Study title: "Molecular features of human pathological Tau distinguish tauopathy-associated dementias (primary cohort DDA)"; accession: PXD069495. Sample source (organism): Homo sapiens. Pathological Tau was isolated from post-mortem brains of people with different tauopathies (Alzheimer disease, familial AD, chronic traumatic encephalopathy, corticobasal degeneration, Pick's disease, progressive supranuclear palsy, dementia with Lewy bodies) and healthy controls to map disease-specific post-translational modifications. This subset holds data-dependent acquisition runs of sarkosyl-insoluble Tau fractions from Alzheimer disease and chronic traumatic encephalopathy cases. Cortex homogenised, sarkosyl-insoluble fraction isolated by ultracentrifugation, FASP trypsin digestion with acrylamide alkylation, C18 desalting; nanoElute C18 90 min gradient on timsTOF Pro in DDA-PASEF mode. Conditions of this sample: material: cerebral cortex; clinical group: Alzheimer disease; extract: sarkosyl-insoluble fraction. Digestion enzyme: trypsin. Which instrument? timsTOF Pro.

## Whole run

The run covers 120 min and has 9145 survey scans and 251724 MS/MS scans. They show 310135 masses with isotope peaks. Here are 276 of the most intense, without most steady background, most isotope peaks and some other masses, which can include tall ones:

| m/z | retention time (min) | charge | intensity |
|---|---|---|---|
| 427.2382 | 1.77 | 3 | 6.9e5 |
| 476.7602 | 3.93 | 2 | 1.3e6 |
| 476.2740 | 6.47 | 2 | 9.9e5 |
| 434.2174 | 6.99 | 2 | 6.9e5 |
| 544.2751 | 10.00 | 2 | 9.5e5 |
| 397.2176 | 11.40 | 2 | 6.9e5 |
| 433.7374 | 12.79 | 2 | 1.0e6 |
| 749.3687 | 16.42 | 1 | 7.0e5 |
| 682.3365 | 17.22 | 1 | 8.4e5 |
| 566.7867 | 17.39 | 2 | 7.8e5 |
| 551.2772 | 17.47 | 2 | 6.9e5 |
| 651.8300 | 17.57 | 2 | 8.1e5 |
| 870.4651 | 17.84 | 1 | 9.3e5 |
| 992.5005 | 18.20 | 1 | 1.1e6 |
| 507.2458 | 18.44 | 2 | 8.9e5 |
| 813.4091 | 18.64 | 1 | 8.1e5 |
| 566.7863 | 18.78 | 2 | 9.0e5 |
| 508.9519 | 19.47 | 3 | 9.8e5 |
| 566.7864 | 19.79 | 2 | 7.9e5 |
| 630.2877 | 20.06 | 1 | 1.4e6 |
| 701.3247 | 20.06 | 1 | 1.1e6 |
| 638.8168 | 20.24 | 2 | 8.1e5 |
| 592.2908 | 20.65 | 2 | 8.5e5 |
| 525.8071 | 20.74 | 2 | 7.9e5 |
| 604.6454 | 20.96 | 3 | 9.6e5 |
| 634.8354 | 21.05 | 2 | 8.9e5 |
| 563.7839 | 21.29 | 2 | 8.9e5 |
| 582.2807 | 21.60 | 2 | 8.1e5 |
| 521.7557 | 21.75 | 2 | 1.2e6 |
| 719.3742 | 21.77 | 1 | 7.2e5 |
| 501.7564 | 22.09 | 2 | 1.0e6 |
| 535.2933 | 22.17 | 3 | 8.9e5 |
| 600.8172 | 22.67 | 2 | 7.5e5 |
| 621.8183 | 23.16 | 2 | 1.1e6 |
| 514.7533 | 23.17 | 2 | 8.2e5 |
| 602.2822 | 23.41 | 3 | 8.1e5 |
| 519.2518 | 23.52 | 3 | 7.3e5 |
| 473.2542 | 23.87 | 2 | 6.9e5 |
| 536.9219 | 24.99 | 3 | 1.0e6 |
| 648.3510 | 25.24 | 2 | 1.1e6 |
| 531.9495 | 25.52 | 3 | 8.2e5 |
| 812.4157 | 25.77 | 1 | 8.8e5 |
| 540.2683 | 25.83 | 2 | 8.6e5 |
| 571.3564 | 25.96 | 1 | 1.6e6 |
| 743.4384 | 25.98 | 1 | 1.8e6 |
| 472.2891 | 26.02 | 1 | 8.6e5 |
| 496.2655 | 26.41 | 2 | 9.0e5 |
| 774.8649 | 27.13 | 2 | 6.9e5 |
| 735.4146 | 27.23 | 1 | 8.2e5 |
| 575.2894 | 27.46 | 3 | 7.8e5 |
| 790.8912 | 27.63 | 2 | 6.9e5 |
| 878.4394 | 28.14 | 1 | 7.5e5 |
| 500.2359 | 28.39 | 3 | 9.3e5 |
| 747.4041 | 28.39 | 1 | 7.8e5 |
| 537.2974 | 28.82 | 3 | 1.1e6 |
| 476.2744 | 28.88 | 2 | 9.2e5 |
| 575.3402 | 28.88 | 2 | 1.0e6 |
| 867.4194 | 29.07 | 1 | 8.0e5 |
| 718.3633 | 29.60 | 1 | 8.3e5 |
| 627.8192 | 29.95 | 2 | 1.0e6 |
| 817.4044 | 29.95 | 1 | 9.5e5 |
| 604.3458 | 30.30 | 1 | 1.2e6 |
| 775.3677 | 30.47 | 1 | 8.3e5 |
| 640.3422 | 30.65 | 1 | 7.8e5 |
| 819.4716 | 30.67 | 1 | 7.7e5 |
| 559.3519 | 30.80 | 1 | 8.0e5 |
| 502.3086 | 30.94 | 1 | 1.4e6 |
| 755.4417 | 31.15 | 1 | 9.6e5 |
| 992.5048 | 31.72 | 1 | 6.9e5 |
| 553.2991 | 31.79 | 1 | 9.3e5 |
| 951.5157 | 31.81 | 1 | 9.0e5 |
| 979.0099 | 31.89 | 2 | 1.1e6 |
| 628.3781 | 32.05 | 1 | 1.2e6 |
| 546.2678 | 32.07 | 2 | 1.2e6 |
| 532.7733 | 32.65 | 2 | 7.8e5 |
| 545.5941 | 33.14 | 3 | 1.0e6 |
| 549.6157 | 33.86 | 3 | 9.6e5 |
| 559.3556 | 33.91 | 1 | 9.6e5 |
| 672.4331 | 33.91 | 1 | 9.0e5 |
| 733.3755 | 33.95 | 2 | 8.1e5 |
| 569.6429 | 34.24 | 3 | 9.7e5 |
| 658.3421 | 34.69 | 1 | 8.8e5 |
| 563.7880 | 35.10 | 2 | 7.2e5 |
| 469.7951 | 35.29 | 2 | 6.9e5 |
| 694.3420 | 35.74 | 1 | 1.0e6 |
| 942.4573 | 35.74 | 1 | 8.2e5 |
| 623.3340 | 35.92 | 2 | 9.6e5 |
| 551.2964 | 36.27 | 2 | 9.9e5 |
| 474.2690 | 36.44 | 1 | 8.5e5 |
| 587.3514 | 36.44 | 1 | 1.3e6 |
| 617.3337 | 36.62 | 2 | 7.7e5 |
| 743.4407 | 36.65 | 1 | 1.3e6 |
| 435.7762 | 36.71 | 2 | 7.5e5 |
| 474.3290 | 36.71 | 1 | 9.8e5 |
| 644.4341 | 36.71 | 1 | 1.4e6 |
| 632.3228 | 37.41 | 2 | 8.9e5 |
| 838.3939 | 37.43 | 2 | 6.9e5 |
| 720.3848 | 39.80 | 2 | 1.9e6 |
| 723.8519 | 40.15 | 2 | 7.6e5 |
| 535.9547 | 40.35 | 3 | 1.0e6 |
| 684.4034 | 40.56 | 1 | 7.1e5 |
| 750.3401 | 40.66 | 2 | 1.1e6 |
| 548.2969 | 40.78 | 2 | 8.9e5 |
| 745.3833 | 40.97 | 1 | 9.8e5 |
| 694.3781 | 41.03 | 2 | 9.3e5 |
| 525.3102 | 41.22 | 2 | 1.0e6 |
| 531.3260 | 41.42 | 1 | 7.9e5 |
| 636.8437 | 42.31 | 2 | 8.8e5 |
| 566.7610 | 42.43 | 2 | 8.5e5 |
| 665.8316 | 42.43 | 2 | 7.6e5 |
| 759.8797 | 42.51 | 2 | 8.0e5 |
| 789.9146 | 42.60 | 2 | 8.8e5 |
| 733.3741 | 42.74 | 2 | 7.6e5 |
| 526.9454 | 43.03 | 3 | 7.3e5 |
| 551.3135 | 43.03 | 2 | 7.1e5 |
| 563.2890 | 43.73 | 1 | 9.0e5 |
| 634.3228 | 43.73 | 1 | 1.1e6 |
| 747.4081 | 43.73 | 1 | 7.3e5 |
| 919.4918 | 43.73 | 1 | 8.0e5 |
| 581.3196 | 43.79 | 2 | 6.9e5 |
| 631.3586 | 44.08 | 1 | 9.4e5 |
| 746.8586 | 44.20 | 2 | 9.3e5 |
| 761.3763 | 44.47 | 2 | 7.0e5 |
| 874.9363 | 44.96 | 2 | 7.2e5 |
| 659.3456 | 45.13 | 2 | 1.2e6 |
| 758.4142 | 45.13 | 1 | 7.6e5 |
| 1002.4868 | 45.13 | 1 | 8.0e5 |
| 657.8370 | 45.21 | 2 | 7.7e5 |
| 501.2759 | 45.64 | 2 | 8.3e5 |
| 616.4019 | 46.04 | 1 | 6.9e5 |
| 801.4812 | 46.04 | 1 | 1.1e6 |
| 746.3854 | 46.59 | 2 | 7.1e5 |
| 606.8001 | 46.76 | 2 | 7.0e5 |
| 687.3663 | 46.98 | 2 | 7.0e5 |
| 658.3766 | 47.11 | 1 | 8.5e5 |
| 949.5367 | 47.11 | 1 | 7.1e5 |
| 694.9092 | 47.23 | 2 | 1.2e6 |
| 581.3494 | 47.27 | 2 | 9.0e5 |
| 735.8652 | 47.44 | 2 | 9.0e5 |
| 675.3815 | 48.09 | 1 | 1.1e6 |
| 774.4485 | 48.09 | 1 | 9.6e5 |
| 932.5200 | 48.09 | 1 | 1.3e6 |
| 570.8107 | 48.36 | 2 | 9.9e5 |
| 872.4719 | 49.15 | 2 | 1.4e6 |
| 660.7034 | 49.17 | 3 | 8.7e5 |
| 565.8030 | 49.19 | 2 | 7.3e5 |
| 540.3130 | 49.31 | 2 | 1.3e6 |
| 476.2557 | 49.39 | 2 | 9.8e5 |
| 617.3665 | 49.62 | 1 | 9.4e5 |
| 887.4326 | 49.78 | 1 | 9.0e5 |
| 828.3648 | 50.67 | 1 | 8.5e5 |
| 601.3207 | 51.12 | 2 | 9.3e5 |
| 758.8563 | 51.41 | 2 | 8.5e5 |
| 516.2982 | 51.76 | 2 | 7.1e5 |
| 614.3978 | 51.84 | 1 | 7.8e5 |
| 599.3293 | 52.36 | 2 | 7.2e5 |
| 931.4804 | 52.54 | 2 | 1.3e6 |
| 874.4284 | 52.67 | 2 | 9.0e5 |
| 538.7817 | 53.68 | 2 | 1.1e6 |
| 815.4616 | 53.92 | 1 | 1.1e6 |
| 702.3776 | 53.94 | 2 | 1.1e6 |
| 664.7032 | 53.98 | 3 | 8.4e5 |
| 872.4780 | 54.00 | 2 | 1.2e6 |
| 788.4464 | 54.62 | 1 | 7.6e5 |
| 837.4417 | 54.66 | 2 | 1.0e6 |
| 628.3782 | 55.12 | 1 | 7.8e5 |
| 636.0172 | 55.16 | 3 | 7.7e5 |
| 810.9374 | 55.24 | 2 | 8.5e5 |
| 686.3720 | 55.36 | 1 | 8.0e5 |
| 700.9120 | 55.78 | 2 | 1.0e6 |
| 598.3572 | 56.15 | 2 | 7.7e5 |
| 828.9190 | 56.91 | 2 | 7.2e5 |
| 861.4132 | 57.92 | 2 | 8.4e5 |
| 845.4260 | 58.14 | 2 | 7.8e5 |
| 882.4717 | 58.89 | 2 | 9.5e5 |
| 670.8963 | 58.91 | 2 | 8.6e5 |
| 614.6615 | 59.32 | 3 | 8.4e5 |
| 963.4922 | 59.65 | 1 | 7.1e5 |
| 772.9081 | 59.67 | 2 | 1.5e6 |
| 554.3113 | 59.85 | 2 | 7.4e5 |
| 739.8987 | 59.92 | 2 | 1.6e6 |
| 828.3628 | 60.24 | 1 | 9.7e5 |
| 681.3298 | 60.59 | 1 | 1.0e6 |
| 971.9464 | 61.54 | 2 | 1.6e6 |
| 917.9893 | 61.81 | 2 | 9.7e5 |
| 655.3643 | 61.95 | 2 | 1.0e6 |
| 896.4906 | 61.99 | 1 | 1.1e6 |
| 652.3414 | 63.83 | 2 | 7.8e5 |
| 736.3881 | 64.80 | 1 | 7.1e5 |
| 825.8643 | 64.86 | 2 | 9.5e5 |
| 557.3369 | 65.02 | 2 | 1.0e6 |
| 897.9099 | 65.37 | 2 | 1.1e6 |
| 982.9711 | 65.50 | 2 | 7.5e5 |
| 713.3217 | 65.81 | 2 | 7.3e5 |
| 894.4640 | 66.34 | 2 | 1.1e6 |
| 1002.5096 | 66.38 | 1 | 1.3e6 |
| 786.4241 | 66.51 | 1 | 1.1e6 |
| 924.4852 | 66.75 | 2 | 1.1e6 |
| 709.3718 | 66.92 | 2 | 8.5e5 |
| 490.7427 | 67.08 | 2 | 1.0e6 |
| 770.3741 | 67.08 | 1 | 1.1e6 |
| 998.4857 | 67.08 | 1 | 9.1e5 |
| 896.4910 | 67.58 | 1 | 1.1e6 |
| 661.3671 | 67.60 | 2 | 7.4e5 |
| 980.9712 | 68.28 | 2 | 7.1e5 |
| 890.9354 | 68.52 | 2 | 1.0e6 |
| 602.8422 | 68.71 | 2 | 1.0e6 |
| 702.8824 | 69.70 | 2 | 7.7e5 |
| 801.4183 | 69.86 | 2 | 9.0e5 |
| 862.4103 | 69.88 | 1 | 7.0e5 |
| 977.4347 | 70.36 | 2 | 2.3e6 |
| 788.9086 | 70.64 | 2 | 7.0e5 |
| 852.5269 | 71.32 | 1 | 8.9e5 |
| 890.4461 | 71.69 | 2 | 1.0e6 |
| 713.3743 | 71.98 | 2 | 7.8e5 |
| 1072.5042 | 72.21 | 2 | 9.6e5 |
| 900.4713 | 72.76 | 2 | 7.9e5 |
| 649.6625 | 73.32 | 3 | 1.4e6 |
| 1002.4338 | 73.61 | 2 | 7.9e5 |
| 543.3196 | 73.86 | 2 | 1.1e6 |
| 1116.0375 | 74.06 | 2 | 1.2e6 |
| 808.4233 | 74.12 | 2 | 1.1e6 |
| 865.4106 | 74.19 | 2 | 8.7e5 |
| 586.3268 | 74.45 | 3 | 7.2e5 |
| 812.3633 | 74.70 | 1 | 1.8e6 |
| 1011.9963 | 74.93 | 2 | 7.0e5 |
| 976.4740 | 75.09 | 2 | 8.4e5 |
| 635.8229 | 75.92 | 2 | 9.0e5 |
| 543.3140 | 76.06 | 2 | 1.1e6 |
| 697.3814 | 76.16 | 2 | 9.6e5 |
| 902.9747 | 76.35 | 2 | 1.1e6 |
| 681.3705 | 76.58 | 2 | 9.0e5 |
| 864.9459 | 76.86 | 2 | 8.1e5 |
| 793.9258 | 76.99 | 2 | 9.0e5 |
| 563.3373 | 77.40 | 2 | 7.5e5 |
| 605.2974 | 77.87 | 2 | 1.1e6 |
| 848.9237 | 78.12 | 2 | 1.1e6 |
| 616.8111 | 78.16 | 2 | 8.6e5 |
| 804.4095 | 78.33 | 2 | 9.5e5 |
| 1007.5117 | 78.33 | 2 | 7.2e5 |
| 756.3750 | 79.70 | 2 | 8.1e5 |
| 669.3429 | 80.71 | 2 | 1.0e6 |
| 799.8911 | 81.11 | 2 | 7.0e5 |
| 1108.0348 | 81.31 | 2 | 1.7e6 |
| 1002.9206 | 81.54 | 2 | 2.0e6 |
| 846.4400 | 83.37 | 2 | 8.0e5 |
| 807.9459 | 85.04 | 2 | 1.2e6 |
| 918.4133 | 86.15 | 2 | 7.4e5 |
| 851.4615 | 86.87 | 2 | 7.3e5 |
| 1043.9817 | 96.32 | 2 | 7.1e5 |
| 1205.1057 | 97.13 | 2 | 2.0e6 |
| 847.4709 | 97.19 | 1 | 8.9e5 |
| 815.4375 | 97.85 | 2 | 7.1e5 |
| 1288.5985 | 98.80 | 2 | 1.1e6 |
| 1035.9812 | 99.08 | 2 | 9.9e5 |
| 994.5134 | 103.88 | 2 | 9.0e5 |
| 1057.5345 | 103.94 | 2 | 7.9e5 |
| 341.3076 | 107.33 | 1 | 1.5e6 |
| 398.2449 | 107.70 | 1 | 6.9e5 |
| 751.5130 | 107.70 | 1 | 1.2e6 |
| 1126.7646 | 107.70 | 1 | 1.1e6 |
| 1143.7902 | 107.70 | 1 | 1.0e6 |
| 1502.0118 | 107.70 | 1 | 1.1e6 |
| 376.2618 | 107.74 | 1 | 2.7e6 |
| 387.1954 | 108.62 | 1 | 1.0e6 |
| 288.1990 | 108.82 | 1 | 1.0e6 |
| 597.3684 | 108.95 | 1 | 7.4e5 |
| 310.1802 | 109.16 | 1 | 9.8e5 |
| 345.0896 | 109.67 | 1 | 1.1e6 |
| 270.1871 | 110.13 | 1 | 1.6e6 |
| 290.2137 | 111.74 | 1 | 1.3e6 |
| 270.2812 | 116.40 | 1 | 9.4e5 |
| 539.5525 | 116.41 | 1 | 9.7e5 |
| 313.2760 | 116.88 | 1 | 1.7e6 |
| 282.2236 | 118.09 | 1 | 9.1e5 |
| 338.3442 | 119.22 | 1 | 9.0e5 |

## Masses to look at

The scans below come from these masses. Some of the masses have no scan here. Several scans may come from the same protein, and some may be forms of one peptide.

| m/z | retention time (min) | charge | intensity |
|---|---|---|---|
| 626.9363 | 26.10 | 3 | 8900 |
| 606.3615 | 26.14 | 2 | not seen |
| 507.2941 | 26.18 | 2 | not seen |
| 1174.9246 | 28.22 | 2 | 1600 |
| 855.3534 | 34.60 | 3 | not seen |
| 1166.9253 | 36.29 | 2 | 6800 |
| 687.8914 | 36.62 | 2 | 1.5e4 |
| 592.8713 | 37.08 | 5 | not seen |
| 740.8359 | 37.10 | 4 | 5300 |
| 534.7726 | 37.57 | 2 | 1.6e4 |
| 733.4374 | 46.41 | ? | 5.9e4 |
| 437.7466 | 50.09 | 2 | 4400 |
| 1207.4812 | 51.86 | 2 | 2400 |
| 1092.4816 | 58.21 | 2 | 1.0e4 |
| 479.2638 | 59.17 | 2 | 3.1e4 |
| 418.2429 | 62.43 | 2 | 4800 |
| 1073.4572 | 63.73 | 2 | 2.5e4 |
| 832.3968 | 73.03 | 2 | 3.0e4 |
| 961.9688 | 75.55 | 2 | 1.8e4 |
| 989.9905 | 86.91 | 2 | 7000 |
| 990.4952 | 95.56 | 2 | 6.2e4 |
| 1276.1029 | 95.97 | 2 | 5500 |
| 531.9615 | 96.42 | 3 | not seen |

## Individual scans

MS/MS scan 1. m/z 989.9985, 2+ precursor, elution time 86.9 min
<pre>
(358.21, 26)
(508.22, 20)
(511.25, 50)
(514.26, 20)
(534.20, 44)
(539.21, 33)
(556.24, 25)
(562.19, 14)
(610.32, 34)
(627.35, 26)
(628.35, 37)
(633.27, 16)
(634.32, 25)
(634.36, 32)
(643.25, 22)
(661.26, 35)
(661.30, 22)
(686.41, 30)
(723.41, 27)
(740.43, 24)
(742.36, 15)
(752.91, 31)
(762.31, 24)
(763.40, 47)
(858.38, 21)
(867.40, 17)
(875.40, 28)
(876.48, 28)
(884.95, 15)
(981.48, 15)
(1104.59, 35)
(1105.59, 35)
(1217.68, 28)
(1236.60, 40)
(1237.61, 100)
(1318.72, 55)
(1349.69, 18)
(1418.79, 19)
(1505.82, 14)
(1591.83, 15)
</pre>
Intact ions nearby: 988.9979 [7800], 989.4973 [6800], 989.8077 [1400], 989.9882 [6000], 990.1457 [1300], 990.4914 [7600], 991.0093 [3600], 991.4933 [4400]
Plausible peptides:
  NGDTC[Propionamide]VTLLDLELYNPK (confidence 99%)
Ion assignments:
358.21 y3
634.36 y5
763.40 y6
876.48 y7
1104.59 y9
1217.68 y10
1318.72 y11
1591.83 y13
562.19 b5
661.26 b6
762.31 b7
875.40 b8
643.25 b6-H2O
858.38 b8-NH3
534.20 a5
633.27 a6
981.48 precursor-NH3²⁺
1105.59 y9+i

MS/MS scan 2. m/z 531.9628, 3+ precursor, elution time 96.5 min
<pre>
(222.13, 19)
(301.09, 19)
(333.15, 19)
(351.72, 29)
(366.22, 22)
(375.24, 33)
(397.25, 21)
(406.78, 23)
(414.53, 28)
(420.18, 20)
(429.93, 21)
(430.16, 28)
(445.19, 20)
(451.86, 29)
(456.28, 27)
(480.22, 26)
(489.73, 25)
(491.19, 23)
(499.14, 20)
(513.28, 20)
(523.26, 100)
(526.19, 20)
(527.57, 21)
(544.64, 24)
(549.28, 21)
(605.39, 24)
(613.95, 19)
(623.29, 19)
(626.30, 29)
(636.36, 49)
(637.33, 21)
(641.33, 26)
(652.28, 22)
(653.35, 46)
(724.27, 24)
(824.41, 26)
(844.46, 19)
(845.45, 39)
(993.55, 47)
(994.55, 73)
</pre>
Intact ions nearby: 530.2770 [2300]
Plausible peptides:
  LDPFKPFIIFSNR (confidence 75%)
Ion assignments:
523.26 y4
636.36 y5
993.55 y8
845.45 b7
366.22 y6-H2O²⁺

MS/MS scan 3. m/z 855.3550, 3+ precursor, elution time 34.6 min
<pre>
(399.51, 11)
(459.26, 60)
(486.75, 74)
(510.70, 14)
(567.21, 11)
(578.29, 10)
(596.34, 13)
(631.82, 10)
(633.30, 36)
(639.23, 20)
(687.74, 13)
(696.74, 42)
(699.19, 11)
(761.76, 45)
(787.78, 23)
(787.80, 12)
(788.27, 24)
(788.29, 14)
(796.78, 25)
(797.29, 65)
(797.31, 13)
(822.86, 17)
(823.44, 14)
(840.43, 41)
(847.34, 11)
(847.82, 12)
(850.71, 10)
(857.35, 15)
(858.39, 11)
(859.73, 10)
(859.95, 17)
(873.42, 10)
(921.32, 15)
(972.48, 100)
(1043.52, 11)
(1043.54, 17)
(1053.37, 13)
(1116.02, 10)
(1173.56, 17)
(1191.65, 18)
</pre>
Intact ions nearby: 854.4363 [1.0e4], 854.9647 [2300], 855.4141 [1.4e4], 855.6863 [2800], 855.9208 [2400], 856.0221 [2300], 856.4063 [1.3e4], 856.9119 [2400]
Plausible peptides:
  C[Propionamide]DGERDC[Propionamide]PDGSDEAPEIC[Propionamide]PQSK (confidence 90%)
Ion assignments:
459.26 y4
633.30 y5
972.48 y8
486.75 y8²⁺
1043.52 y9
921.32 b7
567.21 b9²⁺
639.23 b11²⁺
696.74 b12²⁺
796.78 b14²⁺
858.39 y7-NH3
687.74 b12-H2O²⁺
787.78 b14-H2O²⁺
788.27 b14-NH3²⁺

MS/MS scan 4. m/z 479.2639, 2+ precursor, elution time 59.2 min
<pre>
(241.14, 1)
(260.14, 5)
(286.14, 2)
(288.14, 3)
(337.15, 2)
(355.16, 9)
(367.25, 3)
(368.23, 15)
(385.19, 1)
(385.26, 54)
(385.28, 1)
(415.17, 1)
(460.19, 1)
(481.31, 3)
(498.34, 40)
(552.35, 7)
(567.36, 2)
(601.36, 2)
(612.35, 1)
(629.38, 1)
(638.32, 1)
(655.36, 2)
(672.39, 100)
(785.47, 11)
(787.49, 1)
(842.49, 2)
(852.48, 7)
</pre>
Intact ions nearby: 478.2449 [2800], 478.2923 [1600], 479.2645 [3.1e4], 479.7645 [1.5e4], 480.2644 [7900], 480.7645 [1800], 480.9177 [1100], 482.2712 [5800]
Plausible peptides:
  DGLC[Propionamide]IPLR (confidence 99%)
Ion assignments:
385.26 y3
498.34 y4
672.39 y5
785.47 y6
842.49 y7
286.14 b3
460.19 b4
367.25 y3-H2O
368.23 y3-NH3
481.31 y4-NH3
655.36 y5-NH3
385.19 internal-C[Propionamide]IP

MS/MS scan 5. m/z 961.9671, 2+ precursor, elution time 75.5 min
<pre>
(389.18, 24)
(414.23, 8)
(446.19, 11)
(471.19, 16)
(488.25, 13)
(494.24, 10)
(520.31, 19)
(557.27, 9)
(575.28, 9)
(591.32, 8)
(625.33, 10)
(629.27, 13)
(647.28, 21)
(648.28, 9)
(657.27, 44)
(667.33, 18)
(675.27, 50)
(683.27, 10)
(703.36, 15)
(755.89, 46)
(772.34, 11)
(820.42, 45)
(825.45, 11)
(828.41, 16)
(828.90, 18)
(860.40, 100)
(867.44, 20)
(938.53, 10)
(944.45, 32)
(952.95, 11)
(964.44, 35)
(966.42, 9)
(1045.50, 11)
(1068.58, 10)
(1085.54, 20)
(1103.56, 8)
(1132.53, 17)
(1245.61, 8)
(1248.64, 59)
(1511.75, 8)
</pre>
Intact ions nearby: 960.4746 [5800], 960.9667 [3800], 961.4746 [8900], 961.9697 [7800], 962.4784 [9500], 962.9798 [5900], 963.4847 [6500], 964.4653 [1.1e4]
Plausible peptides:
  ETGSGGWPNGLTVDYLEK (confidence 60%)
Ion assignments:
667.33 y5
867.44 y7
1248.64 y11
675.27 b7
772.34 b8
471.19 b6-H2O
657.27 b7-H2O
647.28 a7
952.95 precursor-H2O²⁺

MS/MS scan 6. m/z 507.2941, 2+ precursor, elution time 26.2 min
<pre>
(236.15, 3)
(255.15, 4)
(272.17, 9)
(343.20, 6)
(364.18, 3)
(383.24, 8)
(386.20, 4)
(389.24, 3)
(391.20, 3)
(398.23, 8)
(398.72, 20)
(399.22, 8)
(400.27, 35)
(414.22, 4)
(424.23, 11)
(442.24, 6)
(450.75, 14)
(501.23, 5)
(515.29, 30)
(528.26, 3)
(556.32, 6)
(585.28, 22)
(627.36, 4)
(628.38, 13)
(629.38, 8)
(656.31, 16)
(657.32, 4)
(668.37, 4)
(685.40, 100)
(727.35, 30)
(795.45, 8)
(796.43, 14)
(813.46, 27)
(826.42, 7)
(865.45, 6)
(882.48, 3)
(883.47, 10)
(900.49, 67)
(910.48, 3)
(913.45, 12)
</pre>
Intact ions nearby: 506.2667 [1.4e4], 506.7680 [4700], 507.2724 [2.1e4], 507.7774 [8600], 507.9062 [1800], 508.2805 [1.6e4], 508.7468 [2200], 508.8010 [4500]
Plausible peptides:
  ISQGLDKPR (confidence 99%)
Ion assignments:
272.17 y2
400.27 y3
515.29 y4
628.38 y5
685.40 y6
343.20 y6²⁺
813.46 y7
900.49 y8
450.75 y8²⁺
386.20 b4
255.15 y2-NH3
383.24 y3-NH3
668.37 y6-NH3
795.45 y7-H2O
796.43 y7-NH3
398.23 y7-H2O²⁺
398.72 y7-NH3²⁺
882.48 y8-H2O
883.47 y8-NH3
442.24 y8-NH3²⁺

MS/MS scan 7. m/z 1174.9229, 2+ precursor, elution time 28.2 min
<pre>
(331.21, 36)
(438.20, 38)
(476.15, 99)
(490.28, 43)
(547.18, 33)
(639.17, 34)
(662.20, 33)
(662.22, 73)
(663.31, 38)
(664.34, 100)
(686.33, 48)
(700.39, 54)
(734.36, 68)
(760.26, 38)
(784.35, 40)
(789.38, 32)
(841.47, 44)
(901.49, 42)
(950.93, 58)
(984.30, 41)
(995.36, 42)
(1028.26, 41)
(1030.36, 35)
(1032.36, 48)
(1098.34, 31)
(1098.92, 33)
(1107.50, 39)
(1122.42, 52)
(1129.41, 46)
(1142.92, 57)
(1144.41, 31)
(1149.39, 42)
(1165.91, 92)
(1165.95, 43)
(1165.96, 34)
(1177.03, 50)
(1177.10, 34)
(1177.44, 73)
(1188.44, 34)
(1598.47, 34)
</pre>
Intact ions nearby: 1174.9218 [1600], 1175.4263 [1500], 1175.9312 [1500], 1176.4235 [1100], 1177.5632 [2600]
Plausible peptides:
  C[Propionamide]DADADC[Propionamide]M[Oxidation]DGSDEEAC[Propionamide]GTGVR (confidence 90%)
Ion assignments:
331.21 y3
663.31 y6
734.36 y7
1107.50 y10
476.15 b4
547.18 b5
662.20 b6
1142.92 precursor-CH4SO²⁺
1165.91 precursor-H2O²⁺

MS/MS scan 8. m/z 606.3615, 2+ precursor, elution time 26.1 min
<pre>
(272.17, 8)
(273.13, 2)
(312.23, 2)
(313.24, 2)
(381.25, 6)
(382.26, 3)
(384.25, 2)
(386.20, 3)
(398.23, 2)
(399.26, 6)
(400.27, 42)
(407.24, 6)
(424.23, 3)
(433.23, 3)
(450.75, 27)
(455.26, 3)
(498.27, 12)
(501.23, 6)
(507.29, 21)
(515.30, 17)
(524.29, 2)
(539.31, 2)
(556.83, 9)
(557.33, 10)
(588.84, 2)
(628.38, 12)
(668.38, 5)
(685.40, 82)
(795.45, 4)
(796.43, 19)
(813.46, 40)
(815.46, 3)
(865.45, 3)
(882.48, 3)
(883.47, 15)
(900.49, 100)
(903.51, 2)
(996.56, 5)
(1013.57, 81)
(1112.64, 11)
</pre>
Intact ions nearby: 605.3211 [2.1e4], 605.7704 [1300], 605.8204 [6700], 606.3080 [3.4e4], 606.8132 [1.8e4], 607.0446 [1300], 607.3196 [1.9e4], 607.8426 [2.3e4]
Compared with scan 6, this peptide measures about 198.13 Da heavier. Shared peaks include that scan's y2, y3, y4, y5, y6, y7, y8 and y8²⁺.
Plausible peptides:
  VVISQGLDKPR (confidence 99%)
Ion assignments:
272.17 y2
400.27 y3
515.30 y4
628.38 y5
685.40 y6
813.46 y7
407.24 y7²⁺
900.49 y8
450.75 y8²⁺
1013.57 y9
507.29 y9²⁺
1112.64 y10
556.83 y10²⁺
312.23 b3
399.26 b4
498.27 y4-NH3
668.38 y6-NH3
795.45 y7-H2O
796.43 y7-NH3
398.23 y7-H2O²⁺
882.48 y8-H2O
883.47 y8-NH3
996.56 y9-NH3
381.25 b4-H2O
557.33 y10²⁺+i

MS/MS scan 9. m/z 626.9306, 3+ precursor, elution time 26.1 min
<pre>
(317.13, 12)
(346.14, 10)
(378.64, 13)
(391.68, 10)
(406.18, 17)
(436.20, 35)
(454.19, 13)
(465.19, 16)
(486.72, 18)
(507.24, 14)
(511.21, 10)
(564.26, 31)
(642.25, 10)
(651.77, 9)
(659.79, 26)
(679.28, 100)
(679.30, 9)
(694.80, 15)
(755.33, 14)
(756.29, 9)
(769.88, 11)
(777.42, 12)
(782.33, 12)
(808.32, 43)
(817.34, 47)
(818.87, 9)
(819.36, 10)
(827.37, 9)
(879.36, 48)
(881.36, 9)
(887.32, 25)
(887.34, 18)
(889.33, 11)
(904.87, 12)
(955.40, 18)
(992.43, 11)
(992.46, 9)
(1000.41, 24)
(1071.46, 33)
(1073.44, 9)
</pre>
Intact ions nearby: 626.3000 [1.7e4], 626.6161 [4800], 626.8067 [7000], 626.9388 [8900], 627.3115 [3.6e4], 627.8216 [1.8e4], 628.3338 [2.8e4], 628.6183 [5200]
Plausible peptides:
  AC[Propionamide]AC[Propionamide]AHGMLAEDGASC[Propionamide]R (confidence 99%)
Ion assignments:
436.20 y3
507.24 y4
564.26 y5
679.28 y6
808.32 y7
879.36 y8
992.46 y9
694.80 y13²⁺
817.34 y15²⁺
317.13 b3
756.29 b7
378.64 b7²⁺
887.32 b8
1000.41 b9
1071.46 b10
454.19 internal-AC[Propionamide]AH

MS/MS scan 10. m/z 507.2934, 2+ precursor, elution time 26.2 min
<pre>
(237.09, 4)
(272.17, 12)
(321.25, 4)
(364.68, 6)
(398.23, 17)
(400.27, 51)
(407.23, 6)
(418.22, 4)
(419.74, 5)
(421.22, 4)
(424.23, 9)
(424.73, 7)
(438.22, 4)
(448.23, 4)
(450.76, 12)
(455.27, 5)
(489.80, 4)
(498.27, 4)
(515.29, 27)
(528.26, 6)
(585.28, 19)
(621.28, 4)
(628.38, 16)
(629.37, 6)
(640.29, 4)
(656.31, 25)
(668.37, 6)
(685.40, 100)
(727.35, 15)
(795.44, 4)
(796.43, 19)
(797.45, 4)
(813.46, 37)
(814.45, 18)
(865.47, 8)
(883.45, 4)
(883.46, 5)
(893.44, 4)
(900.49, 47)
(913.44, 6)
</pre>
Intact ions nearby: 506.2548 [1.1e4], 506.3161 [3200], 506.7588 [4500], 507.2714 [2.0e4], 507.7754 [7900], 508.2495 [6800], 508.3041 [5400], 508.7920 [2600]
The same precursor as scan 6 and at about the same time. Shared peaks include scan 6's y2, y3, y4, y5, y6, y7 and y8.
Plausible peptides:
  ISQGLDKPR (confidence 99%)
Ion assignments:
272.17 y2
400.27 y3
515.29 y4
628.38 y5
685.40 y6
813.46 y7
407.23 y7²⁺
900.49 y8
498.27 y4-NH3
668.37 y6-NH3
796.43 y7-NH3
398.23 y7-H2O²⁺
883.46 y8-NH3

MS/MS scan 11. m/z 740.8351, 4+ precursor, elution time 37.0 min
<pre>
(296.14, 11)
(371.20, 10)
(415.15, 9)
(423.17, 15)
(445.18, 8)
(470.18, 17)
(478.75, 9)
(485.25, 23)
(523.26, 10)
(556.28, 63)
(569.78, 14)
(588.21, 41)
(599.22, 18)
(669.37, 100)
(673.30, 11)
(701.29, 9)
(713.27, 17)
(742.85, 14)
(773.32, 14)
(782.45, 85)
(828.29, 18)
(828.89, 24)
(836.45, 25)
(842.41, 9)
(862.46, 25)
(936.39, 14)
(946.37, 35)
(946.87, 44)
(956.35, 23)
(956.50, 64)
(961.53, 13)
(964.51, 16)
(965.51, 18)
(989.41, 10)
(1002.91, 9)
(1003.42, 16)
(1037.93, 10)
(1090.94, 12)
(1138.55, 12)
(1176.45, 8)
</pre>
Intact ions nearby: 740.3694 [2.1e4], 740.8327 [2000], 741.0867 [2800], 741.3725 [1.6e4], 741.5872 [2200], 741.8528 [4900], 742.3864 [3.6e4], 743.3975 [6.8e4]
Plausible peptides:
  SHAC[Propionamide]ENDQYGKPGGC[Propionamide]SDIC[Propionamide]LLANSHK (confidence 99%)
Ion assignments:
371.20 y3
485.25 y4
556.28 y5
669.37 y6
782.45 y7
956.50 y8
478.75 y8²⁺
828.89 y15²⁺
296.14 b3
470.18 b4
599.22 b5
713.27 b6
828.29 b7
956.35 b8
1176.45 b10
701.29 b12²⁺
946.37 b17²⁺
1002.91 b18²⁺
742.85 y13-H2O²⁺
588.21 internal-PGGC[Propionamide]SD
946.87 b17²⁺+i
1003.42 b18²⁺+i

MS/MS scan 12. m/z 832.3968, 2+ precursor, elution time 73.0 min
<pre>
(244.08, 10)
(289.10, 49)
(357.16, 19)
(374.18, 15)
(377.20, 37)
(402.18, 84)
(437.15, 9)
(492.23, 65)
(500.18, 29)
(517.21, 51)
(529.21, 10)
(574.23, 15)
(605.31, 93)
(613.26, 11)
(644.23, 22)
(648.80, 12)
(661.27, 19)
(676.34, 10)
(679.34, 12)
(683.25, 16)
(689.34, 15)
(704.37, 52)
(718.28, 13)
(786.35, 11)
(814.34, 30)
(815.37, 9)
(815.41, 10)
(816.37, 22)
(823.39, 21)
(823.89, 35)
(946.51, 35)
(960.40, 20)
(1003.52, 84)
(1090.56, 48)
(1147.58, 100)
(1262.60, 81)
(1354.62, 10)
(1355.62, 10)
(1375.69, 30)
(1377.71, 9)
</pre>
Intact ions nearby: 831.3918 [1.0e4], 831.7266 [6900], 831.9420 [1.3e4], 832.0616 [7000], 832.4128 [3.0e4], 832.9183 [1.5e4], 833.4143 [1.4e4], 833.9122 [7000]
Plausible peptides:
  C[Propionamide]NLDGSGLEVIDAMR (confidence 99%)
Ion assignments:
377.20 y3
492.23 y4
605.31 y5
704.37 y6
946.51 y8
1003.52 y9
1090.56 y10
1147.58 y11
1262.60 y12
1375.69 y13
289.10 b2
402.18 b3
517.21 b4
574.23 b5
661.27 b6
718.28 b7
960.40 b9
815.41 y7-H2O
679.34 y13-H2O²⁺
500.18 b4-NH3
644.23 b6-NH3
814.34 b8-NH3
374.18 a3
823.39 precursor-H2O²⁺
823.89 precursor-NH3²⁺

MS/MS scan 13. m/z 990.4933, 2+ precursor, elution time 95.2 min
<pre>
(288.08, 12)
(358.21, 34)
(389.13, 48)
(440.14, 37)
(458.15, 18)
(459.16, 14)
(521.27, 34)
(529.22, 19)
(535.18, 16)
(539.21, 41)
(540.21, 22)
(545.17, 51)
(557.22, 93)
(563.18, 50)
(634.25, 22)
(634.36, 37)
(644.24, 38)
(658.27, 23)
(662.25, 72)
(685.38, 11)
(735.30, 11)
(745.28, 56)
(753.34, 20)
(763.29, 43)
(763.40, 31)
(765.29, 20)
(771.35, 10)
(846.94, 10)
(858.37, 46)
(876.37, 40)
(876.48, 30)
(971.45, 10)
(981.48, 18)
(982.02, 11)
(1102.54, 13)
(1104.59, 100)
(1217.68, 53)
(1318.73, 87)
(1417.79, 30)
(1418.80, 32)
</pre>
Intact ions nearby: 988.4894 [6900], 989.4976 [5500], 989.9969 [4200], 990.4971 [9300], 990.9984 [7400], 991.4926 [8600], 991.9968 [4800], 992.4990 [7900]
Compared with scan 1, this peptide measures about 0.99 Da heavier. Shared peaks include that scan's y3, y5, y6, y7, y9, y10 and y11. Moved by the same mass: that scan's b5 to 563.18, b6 to 662.25, b7 to 763.29, b8 to 876.37.
Plausible peptides:
  N[Deamidated]GDTC[Propionamide]VTLLDLELYNPK (confidence 99%)
Ion assignments:
358.21 y3
521.27 y4
634.36 y5
763.40 y6
876.48 y7
1104.59 y9
1217.68 y10
1318.73 y11
1417.79 y12
846.94 y14²⁺
288.08 b3
389.13 b4
563.18 b5
662.25 b6
763.29 b7
876.37 b8
545.17 b5-H2O
644.24 b6-H2O
745.28 b7-H2O
858.37 b8-H2O
971.45 b9-H2O
535.18 a5
634.25 a6
735.30 a7
981.48 precursor-H2O²⁺
1418.80 y12+i

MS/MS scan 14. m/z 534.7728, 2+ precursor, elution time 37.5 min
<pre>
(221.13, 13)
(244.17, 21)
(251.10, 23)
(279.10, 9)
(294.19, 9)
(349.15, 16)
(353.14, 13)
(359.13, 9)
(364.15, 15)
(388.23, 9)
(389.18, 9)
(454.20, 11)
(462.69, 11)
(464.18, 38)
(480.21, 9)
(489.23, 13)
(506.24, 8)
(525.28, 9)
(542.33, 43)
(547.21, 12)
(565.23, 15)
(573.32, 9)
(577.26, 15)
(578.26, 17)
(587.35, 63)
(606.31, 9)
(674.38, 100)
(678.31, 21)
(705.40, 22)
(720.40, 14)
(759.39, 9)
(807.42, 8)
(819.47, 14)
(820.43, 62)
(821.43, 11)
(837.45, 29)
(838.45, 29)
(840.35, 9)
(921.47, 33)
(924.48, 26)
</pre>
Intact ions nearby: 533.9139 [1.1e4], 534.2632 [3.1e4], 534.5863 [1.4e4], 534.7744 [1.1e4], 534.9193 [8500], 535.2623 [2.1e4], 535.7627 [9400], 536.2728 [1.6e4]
Plausible peptides:
  FTDYGQIPK (confidence 99%)
Ion assignments:
244.17 y2
542.33 y5
705.40 y6
820.43 y7
921.47 y8
364.15 b3
221.13 a2
349.15 internal-YGQ
464.18 internal-DYGQ

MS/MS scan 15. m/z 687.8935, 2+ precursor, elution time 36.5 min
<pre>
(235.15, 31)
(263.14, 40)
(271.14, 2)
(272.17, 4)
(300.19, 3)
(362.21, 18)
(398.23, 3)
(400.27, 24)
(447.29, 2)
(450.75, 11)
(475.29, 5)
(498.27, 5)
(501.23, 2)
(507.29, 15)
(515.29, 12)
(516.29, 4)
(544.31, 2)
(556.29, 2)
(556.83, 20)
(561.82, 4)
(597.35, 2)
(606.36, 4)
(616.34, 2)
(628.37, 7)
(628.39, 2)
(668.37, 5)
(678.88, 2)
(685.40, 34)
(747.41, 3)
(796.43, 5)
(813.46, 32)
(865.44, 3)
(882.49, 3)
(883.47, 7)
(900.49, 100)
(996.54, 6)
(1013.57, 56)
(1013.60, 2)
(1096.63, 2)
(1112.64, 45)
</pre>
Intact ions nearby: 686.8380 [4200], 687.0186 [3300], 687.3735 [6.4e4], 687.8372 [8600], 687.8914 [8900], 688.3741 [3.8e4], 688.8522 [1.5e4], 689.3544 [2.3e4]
Relative to scan 8, the neutral mass is about 163.06 Da heavier. The peaks in common include scan 8's y6, y7, y8, y8²⁺, y9, y9²⁺, y10 and y10²⁺. Shifted by that mass: scan 8's b3 to 475.29 (b4 here).
Plausible peptides:
  YVVISQGLDKPR (confidence 99%)
Ion assignments:
272.17 y2
400.27 y3
515.29 y4
628.37 y5
685.40 y6
813.46 y7
900.49 y8
450.75 y8²⁺
1013.57 y9
507.29 y9²⁺
1112.64 y10
556.83 y10²⁺
606.36 y11²⁺
263.14 b2
362.21 b3
475.29 b4
747.41 b7
498.27 y4-NH3
668.37 y6-NH3
796.43 y7-NH3
398.23 y7-H2O²⁺
882.49 y8-H2O
883.47 y8-NH3
996.54 y9-NH3
597.35 y11-H2O²⁺
544.31 b5-H2O
235.15 a2
678.88 precursor-H2O²⁺
300.19 internal-VIS

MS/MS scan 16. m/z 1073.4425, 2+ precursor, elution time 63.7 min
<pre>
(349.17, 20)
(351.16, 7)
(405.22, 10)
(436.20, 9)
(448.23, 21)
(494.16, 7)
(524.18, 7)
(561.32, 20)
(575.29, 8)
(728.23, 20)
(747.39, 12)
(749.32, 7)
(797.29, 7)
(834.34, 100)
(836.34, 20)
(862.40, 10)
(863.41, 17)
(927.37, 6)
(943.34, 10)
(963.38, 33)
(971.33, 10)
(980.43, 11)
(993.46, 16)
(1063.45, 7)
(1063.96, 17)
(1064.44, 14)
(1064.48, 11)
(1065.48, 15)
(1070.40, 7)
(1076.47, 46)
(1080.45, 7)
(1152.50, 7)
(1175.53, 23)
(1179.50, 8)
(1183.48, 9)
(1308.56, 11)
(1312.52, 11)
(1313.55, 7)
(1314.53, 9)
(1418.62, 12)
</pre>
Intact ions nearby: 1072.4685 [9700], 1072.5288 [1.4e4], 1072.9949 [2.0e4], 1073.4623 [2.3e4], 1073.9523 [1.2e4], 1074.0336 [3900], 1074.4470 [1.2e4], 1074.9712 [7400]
Plausible peptides:
  C[Propionamide]SC[Propionamide]YEGWVLEPDGESC[Propionamide]R (confidence 90%)
Ion assignments:
349.17 y2
436.20 y3
834.34 y7
963.38 y8
1076.47 y9
1175.53 y10
1418.62 y12
728.23 b5
971.33 b7
1070.40 b8
1183.48 b9
1312.52 b10
943.34 a7
1064.44 precursor-H2O²⁺
524.18 internal-C[Propionamide]YEG
Apparently also in the isolation window: VSFASTDEQDAMDGELVC[Propionamide]R, 2+, precursor 1072.47. Ions: y3 448.23, y7 862.40, y9 1064.48, b10 1080.45, y10 1179.50

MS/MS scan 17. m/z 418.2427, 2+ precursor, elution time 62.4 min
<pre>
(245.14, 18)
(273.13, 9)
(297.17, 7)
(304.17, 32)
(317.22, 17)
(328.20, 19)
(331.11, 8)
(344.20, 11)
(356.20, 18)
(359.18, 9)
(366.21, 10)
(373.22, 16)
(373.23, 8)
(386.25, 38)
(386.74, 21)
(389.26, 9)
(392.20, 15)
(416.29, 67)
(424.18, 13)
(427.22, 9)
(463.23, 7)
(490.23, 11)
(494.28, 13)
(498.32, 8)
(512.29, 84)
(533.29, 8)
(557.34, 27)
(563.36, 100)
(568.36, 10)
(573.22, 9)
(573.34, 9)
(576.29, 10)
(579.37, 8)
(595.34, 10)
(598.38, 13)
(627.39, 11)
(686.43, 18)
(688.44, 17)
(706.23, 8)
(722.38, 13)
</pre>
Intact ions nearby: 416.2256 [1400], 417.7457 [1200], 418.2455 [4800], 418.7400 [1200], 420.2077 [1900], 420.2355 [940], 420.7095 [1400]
Plausible peptides:
  [Formyl]-MIFVGIK (confidence 80%)
Ion assignments:
317.22 y3
416.29 y4
563.36 y5
273.13 b2
576.29 b5
245.14 a2
304.17 internal-FVG

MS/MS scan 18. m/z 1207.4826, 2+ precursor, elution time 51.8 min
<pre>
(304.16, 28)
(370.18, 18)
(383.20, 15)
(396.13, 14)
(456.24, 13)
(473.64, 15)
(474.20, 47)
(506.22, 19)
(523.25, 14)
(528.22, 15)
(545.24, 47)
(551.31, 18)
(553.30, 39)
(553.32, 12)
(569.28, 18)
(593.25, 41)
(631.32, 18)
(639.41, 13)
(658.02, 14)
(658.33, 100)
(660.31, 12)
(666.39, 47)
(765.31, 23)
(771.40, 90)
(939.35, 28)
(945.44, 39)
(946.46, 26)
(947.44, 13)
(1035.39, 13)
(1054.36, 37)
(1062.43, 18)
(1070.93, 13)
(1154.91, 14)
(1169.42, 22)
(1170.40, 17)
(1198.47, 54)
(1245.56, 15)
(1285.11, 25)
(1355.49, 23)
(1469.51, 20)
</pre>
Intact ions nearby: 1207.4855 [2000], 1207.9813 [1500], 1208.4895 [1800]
Plausible peptides:
  C[Propionamide]VAEALLC[Propionamide]NGQ[Deamidated]DDC[Propionamide]GDSSDER (confidence 40%)
  C[Propionamide]VAEALLC[Propionamide]N[Deamidated]GQDDC[Propionamide]GDSSDER (confidence 30%)
The site of the modification is ambiguous.
Ion assignments (best match):
304.16 y2
506.22 y4
593.25 y5
765.31 y7
939.35 y8
1054.36 y9
1169.42 y10
1355.49 y12
1469.51 y13
1035.39 y18²⁺
1070.93 y19²⁺
474.20 b4
545.24 b5
658.33 b6
771.40 b7
945.44 b8
1245.56 b11
1198.47 precursor-H2O²⁺

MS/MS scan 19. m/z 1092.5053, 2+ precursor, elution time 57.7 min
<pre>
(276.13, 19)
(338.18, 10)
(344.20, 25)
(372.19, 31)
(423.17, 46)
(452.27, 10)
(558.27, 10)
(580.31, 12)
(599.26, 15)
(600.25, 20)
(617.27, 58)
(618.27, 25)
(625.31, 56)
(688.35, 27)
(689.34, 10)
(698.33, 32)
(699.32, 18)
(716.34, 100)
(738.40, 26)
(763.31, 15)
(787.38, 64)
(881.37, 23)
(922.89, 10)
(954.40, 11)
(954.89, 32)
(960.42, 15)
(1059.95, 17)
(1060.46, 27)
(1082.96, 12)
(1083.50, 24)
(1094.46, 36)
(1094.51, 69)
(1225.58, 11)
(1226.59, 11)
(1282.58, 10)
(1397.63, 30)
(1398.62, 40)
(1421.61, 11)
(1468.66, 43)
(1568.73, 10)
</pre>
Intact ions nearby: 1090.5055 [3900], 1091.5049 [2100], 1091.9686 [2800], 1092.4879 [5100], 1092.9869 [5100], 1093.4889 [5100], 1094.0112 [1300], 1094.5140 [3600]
Plausible peptides:
  GTNVC[Propionamide]AVAN[Deamidated]GGC[Propionamide]QQLC[Propionamide]LYR (confidence 80%)
  GTNVC[Propionamide]AVANGGC[Propionamide]QQ[Deamidated]LC[Propionamide]LYR (confidence 5%)
  GTNVC[Propionamide]AVANGGC[Propionamide]Q[Deamidated]QLC[Propionamide]LYR (confidence 5%)
The site of the modification is ambiguous.
Ion assignments (best match):
338.18 y2
625.31 y4
738.40 y5
1225.58 y9
1282.58 y10
1397.63 y11
699.32 y11²⁺
1468.66 y12
372.19 b4
617.27 b6
716.34 b7
787.38 b8
599.26 b6-H2O
600.25 b6-NH3
698.33 b7-H2O
688.35 a7
1083.50 precursor-H2O²⁺
1226.59 y9+i
1398.62 y11+i

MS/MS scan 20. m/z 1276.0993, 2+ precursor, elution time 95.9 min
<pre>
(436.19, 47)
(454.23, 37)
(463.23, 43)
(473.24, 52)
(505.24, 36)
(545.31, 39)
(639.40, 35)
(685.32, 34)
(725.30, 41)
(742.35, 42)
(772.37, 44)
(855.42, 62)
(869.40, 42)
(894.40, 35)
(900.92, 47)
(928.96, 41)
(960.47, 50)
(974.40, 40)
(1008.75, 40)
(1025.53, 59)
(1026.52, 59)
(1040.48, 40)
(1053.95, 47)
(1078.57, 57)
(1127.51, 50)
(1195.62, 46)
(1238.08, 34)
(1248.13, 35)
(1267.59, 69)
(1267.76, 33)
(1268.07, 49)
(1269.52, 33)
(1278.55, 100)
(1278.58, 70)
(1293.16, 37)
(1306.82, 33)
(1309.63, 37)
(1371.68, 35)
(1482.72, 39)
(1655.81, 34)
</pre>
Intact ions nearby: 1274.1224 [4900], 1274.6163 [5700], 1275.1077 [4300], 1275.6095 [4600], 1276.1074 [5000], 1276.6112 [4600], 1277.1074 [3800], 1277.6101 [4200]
Plausible peptides:
  TGLSNPDGLAVDWVGGNLYWC[Propionamide]DK (confidence 90%)
Ion assignments:
436.19 y3
473.24 b5
685.32 b7
742.35 b8
855.42 b9
1025.53 b11
1482.72 b15
725.30 b8-NH3
1267.59 precursor-NH3²⁺
463.23 internal-LYW

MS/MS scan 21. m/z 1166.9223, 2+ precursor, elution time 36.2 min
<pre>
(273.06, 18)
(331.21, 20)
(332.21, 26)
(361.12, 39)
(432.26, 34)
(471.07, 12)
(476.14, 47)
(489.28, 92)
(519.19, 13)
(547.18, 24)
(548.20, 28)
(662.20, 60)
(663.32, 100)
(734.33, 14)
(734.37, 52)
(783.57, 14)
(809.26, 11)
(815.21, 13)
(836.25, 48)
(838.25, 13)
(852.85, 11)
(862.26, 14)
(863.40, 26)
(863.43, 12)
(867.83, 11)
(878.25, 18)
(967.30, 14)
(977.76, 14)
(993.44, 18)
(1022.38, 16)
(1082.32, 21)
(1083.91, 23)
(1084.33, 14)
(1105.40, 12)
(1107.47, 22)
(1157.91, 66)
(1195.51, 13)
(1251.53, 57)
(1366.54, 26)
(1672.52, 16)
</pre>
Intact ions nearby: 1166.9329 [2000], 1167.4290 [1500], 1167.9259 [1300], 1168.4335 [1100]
Against scan 7, the neutral mass is about 16.00 Da lighter. Shared peaks include that scan's b4, b5, b6, y3, y6, y7 and y10.
Plausible peptides:
  C[Propionamide]DADADC[Propionamide]MDGSDEEAC[Propionamide]GTGVR (confidence 99%)
Ion assignments:
331.21 y3
432.26 y4
489.28 y5
663.32 y6
734.37 y7
863.40 y8
1107.47 y10
1251.53 y12
1366.54 y13
1022.38 y19²⁺
361.12 b3
476.14 b4
547.18 b5
662.20 b6
836.25 b7
967.30 b8
1082.32 b9
1157.91 precursor-H2O²⁺

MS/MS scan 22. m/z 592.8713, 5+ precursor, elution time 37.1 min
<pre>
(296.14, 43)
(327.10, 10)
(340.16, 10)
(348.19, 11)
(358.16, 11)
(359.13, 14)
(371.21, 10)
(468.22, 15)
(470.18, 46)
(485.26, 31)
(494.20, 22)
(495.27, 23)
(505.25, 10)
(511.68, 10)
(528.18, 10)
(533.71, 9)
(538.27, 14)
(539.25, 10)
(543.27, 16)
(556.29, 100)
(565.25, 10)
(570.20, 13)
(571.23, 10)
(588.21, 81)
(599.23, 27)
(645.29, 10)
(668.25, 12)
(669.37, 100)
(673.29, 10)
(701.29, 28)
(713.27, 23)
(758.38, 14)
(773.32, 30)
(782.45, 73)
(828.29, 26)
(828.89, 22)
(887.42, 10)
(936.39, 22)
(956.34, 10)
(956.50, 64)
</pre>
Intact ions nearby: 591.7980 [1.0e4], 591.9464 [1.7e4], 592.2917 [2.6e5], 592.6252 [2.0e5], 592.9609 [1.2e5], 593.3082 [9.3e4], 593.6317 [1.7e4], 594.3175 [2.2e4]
Same neutral mass as scan 11, at another charge and at about the same time. The peaks in common include that scan's b12²⁺, y3, y4, y5, y6, y7, y8 and y15²⁺.
Plausible peptides:
  SHAC[Propionamide]ENDQYGKPGGC[Propionamide]SDIC[Propionamide]LLANSHK (confidence 99%)
Ion assignments:
371.21 y3
485.26 y4
556.29 y5
669.37 y6
782.45 y7
956.50 y8
828.89 y15²⁺
296.14 b3
470.18 b4
599.23 b5
713.27 b6
828.29 b7
956.34 b8
701.29 b12²⁺
468.22 y4-NH3
538.27 y5-H2O
539.25 y5-NH3
571.23 a5
588.21 internal-PGGC[Propionamide]SD

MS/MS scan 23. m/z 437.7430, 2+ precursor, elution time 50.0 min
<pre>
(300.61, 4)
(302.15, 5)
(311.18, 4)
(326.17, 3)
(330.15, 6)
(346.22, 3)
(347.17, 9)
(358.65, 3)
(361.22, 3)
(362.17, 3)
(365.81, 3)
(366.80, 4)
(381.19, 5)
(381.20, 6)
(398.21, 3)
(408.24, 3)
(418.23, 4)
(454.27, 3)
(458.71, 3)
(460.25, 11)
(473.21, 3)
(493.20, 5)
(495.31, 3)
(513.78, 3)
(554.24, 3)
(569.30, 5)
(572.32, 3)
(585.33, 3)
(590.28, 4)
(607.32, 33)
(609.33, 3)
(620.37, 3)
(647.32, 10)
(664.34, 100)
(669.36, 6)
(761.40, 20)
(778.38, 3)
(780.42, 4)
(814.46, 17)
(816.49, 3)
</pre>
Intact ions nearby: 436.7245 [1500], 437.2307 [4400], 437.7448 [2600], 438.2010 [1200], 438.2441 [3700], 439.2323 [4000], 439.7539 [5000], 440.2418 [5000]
Plausible peptides:
  LPGFLGDR (confidence 99%)
Ion assignments:
347.17 y3
460.25 y4
607.32 y5
664.34 y6
761.40 y7
381.20 y7²⁺
647.32 y6-NH3

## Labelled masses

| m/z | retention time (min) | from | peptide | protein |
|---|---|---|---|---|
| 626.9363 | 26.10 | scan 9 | AC[Propionamide]AC[Propionamide]AHGMLAEDGASC[Propionamide]R | LRP1 |
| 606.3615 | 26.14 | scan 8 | VVISQGLDKPR | LRP1 |
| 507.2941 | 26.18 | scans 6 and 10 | ISQGLDKPR | LRP1 |
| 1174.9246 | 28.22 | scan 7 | C[Propionamide]DADADC[Propionamide]M[Oxidation]DGSDEEAC[Propionamide]GTGVR | LRP1 |
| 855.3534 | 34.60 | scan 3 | C[Propionamide]DGERDC[Propionamide]PDGSDEAPEIC[Propionamide]PQSK | LRP1 |
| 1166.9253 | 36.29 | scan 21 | C[Propionamide]DADADC[Propionamide]MDGSDEEAC[Propionamide]GTGVR | LRP1 |
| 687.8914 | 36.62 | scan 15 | YVVISQGLDKPR | LRP1 |
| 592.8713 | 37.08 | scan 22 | SHAC[Propionamide]ENDQYGKPGGC[Propionamide]SDIC[Propionamide]LLANSHK | LRP1 |
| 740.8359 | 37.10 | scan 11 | SHAC[Propionamide]ENDQYGKPGGC[Propionamide]SDIC[Propionamide]LLANSHK | LRP1 |
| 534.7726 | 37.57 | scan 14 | FTDYGQIPK | LRP1 |
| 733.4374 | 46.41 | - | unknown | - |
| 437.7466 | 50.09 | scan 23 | LPGFLGDR | LRP1 |
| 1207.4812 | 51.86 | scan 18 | C[Propionamide]VAEALLC[Propionamide]NGQ[Deamidated]DDC[Propionamide]GDSSDER (only a guess) | LRP1, if the peptide is right |
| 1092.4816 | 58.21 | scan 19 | GTNVC[Propionamide]AVAN[Deamidated]GGC[Propionamide]QQLC[Propionamide]LYR (site uncertain) | LRP1 |
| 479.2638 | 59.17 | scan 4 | DGLC[Propionamide]IPLR | LRP1 |
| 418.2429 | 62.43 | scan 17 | [Formyl]-MIFVGIK (uncertain) | CYCS, if the peptide is right |
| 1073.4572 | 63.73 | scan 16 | C[Propionamide]SC[Propionamide]YEGWVLEPDGESC[Propionamide]R | LRP1 |
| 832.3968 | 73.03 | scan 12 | C[Propionamide]NLDGSGLEVIDAMR | LRP1 |
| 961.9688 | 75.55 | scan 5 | ETGSGGWPNGLTVDYLEK (uncertain) | LRP1, if the peptide is right |
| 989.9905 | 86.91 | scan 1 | NGDTC[Propionamide]VTLLDLELYNPK | LRP1 |
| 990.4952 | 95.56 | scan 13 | N[Deamidated]GDTC[Propionamide]VTLLDLELYNPK | LRP1 |
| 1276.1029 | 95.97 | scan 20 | TGLSNPDGLAVDWVGGNLYWC[Propionamide]DK | LRP1 |
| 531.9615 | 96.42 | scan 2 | LDPFKPFIIFSNR (uncertain) | LRP1, if the peptide is right |

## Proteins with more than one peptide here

- Scans 1, 3, 4, 6, 7, 8, 9, 10, 11, 12, 13, 14, 15, 16, 19, 20, 21, 22 and 23: 15 peptides of Prolow-density lipoprotein receptor-related protein 1 (LRP1, Q07954). These scans cover residues 47-68, 310-326, 339-347, 475-500, 1072-1079, 1246-1262, 1769-1783, 2000-2011, 2155-2173, 2179-2195, 3099-3121, 3632-3652 and 4295-4302 of its 4544 residues. Scans 2, 5 and 18 may belong here too.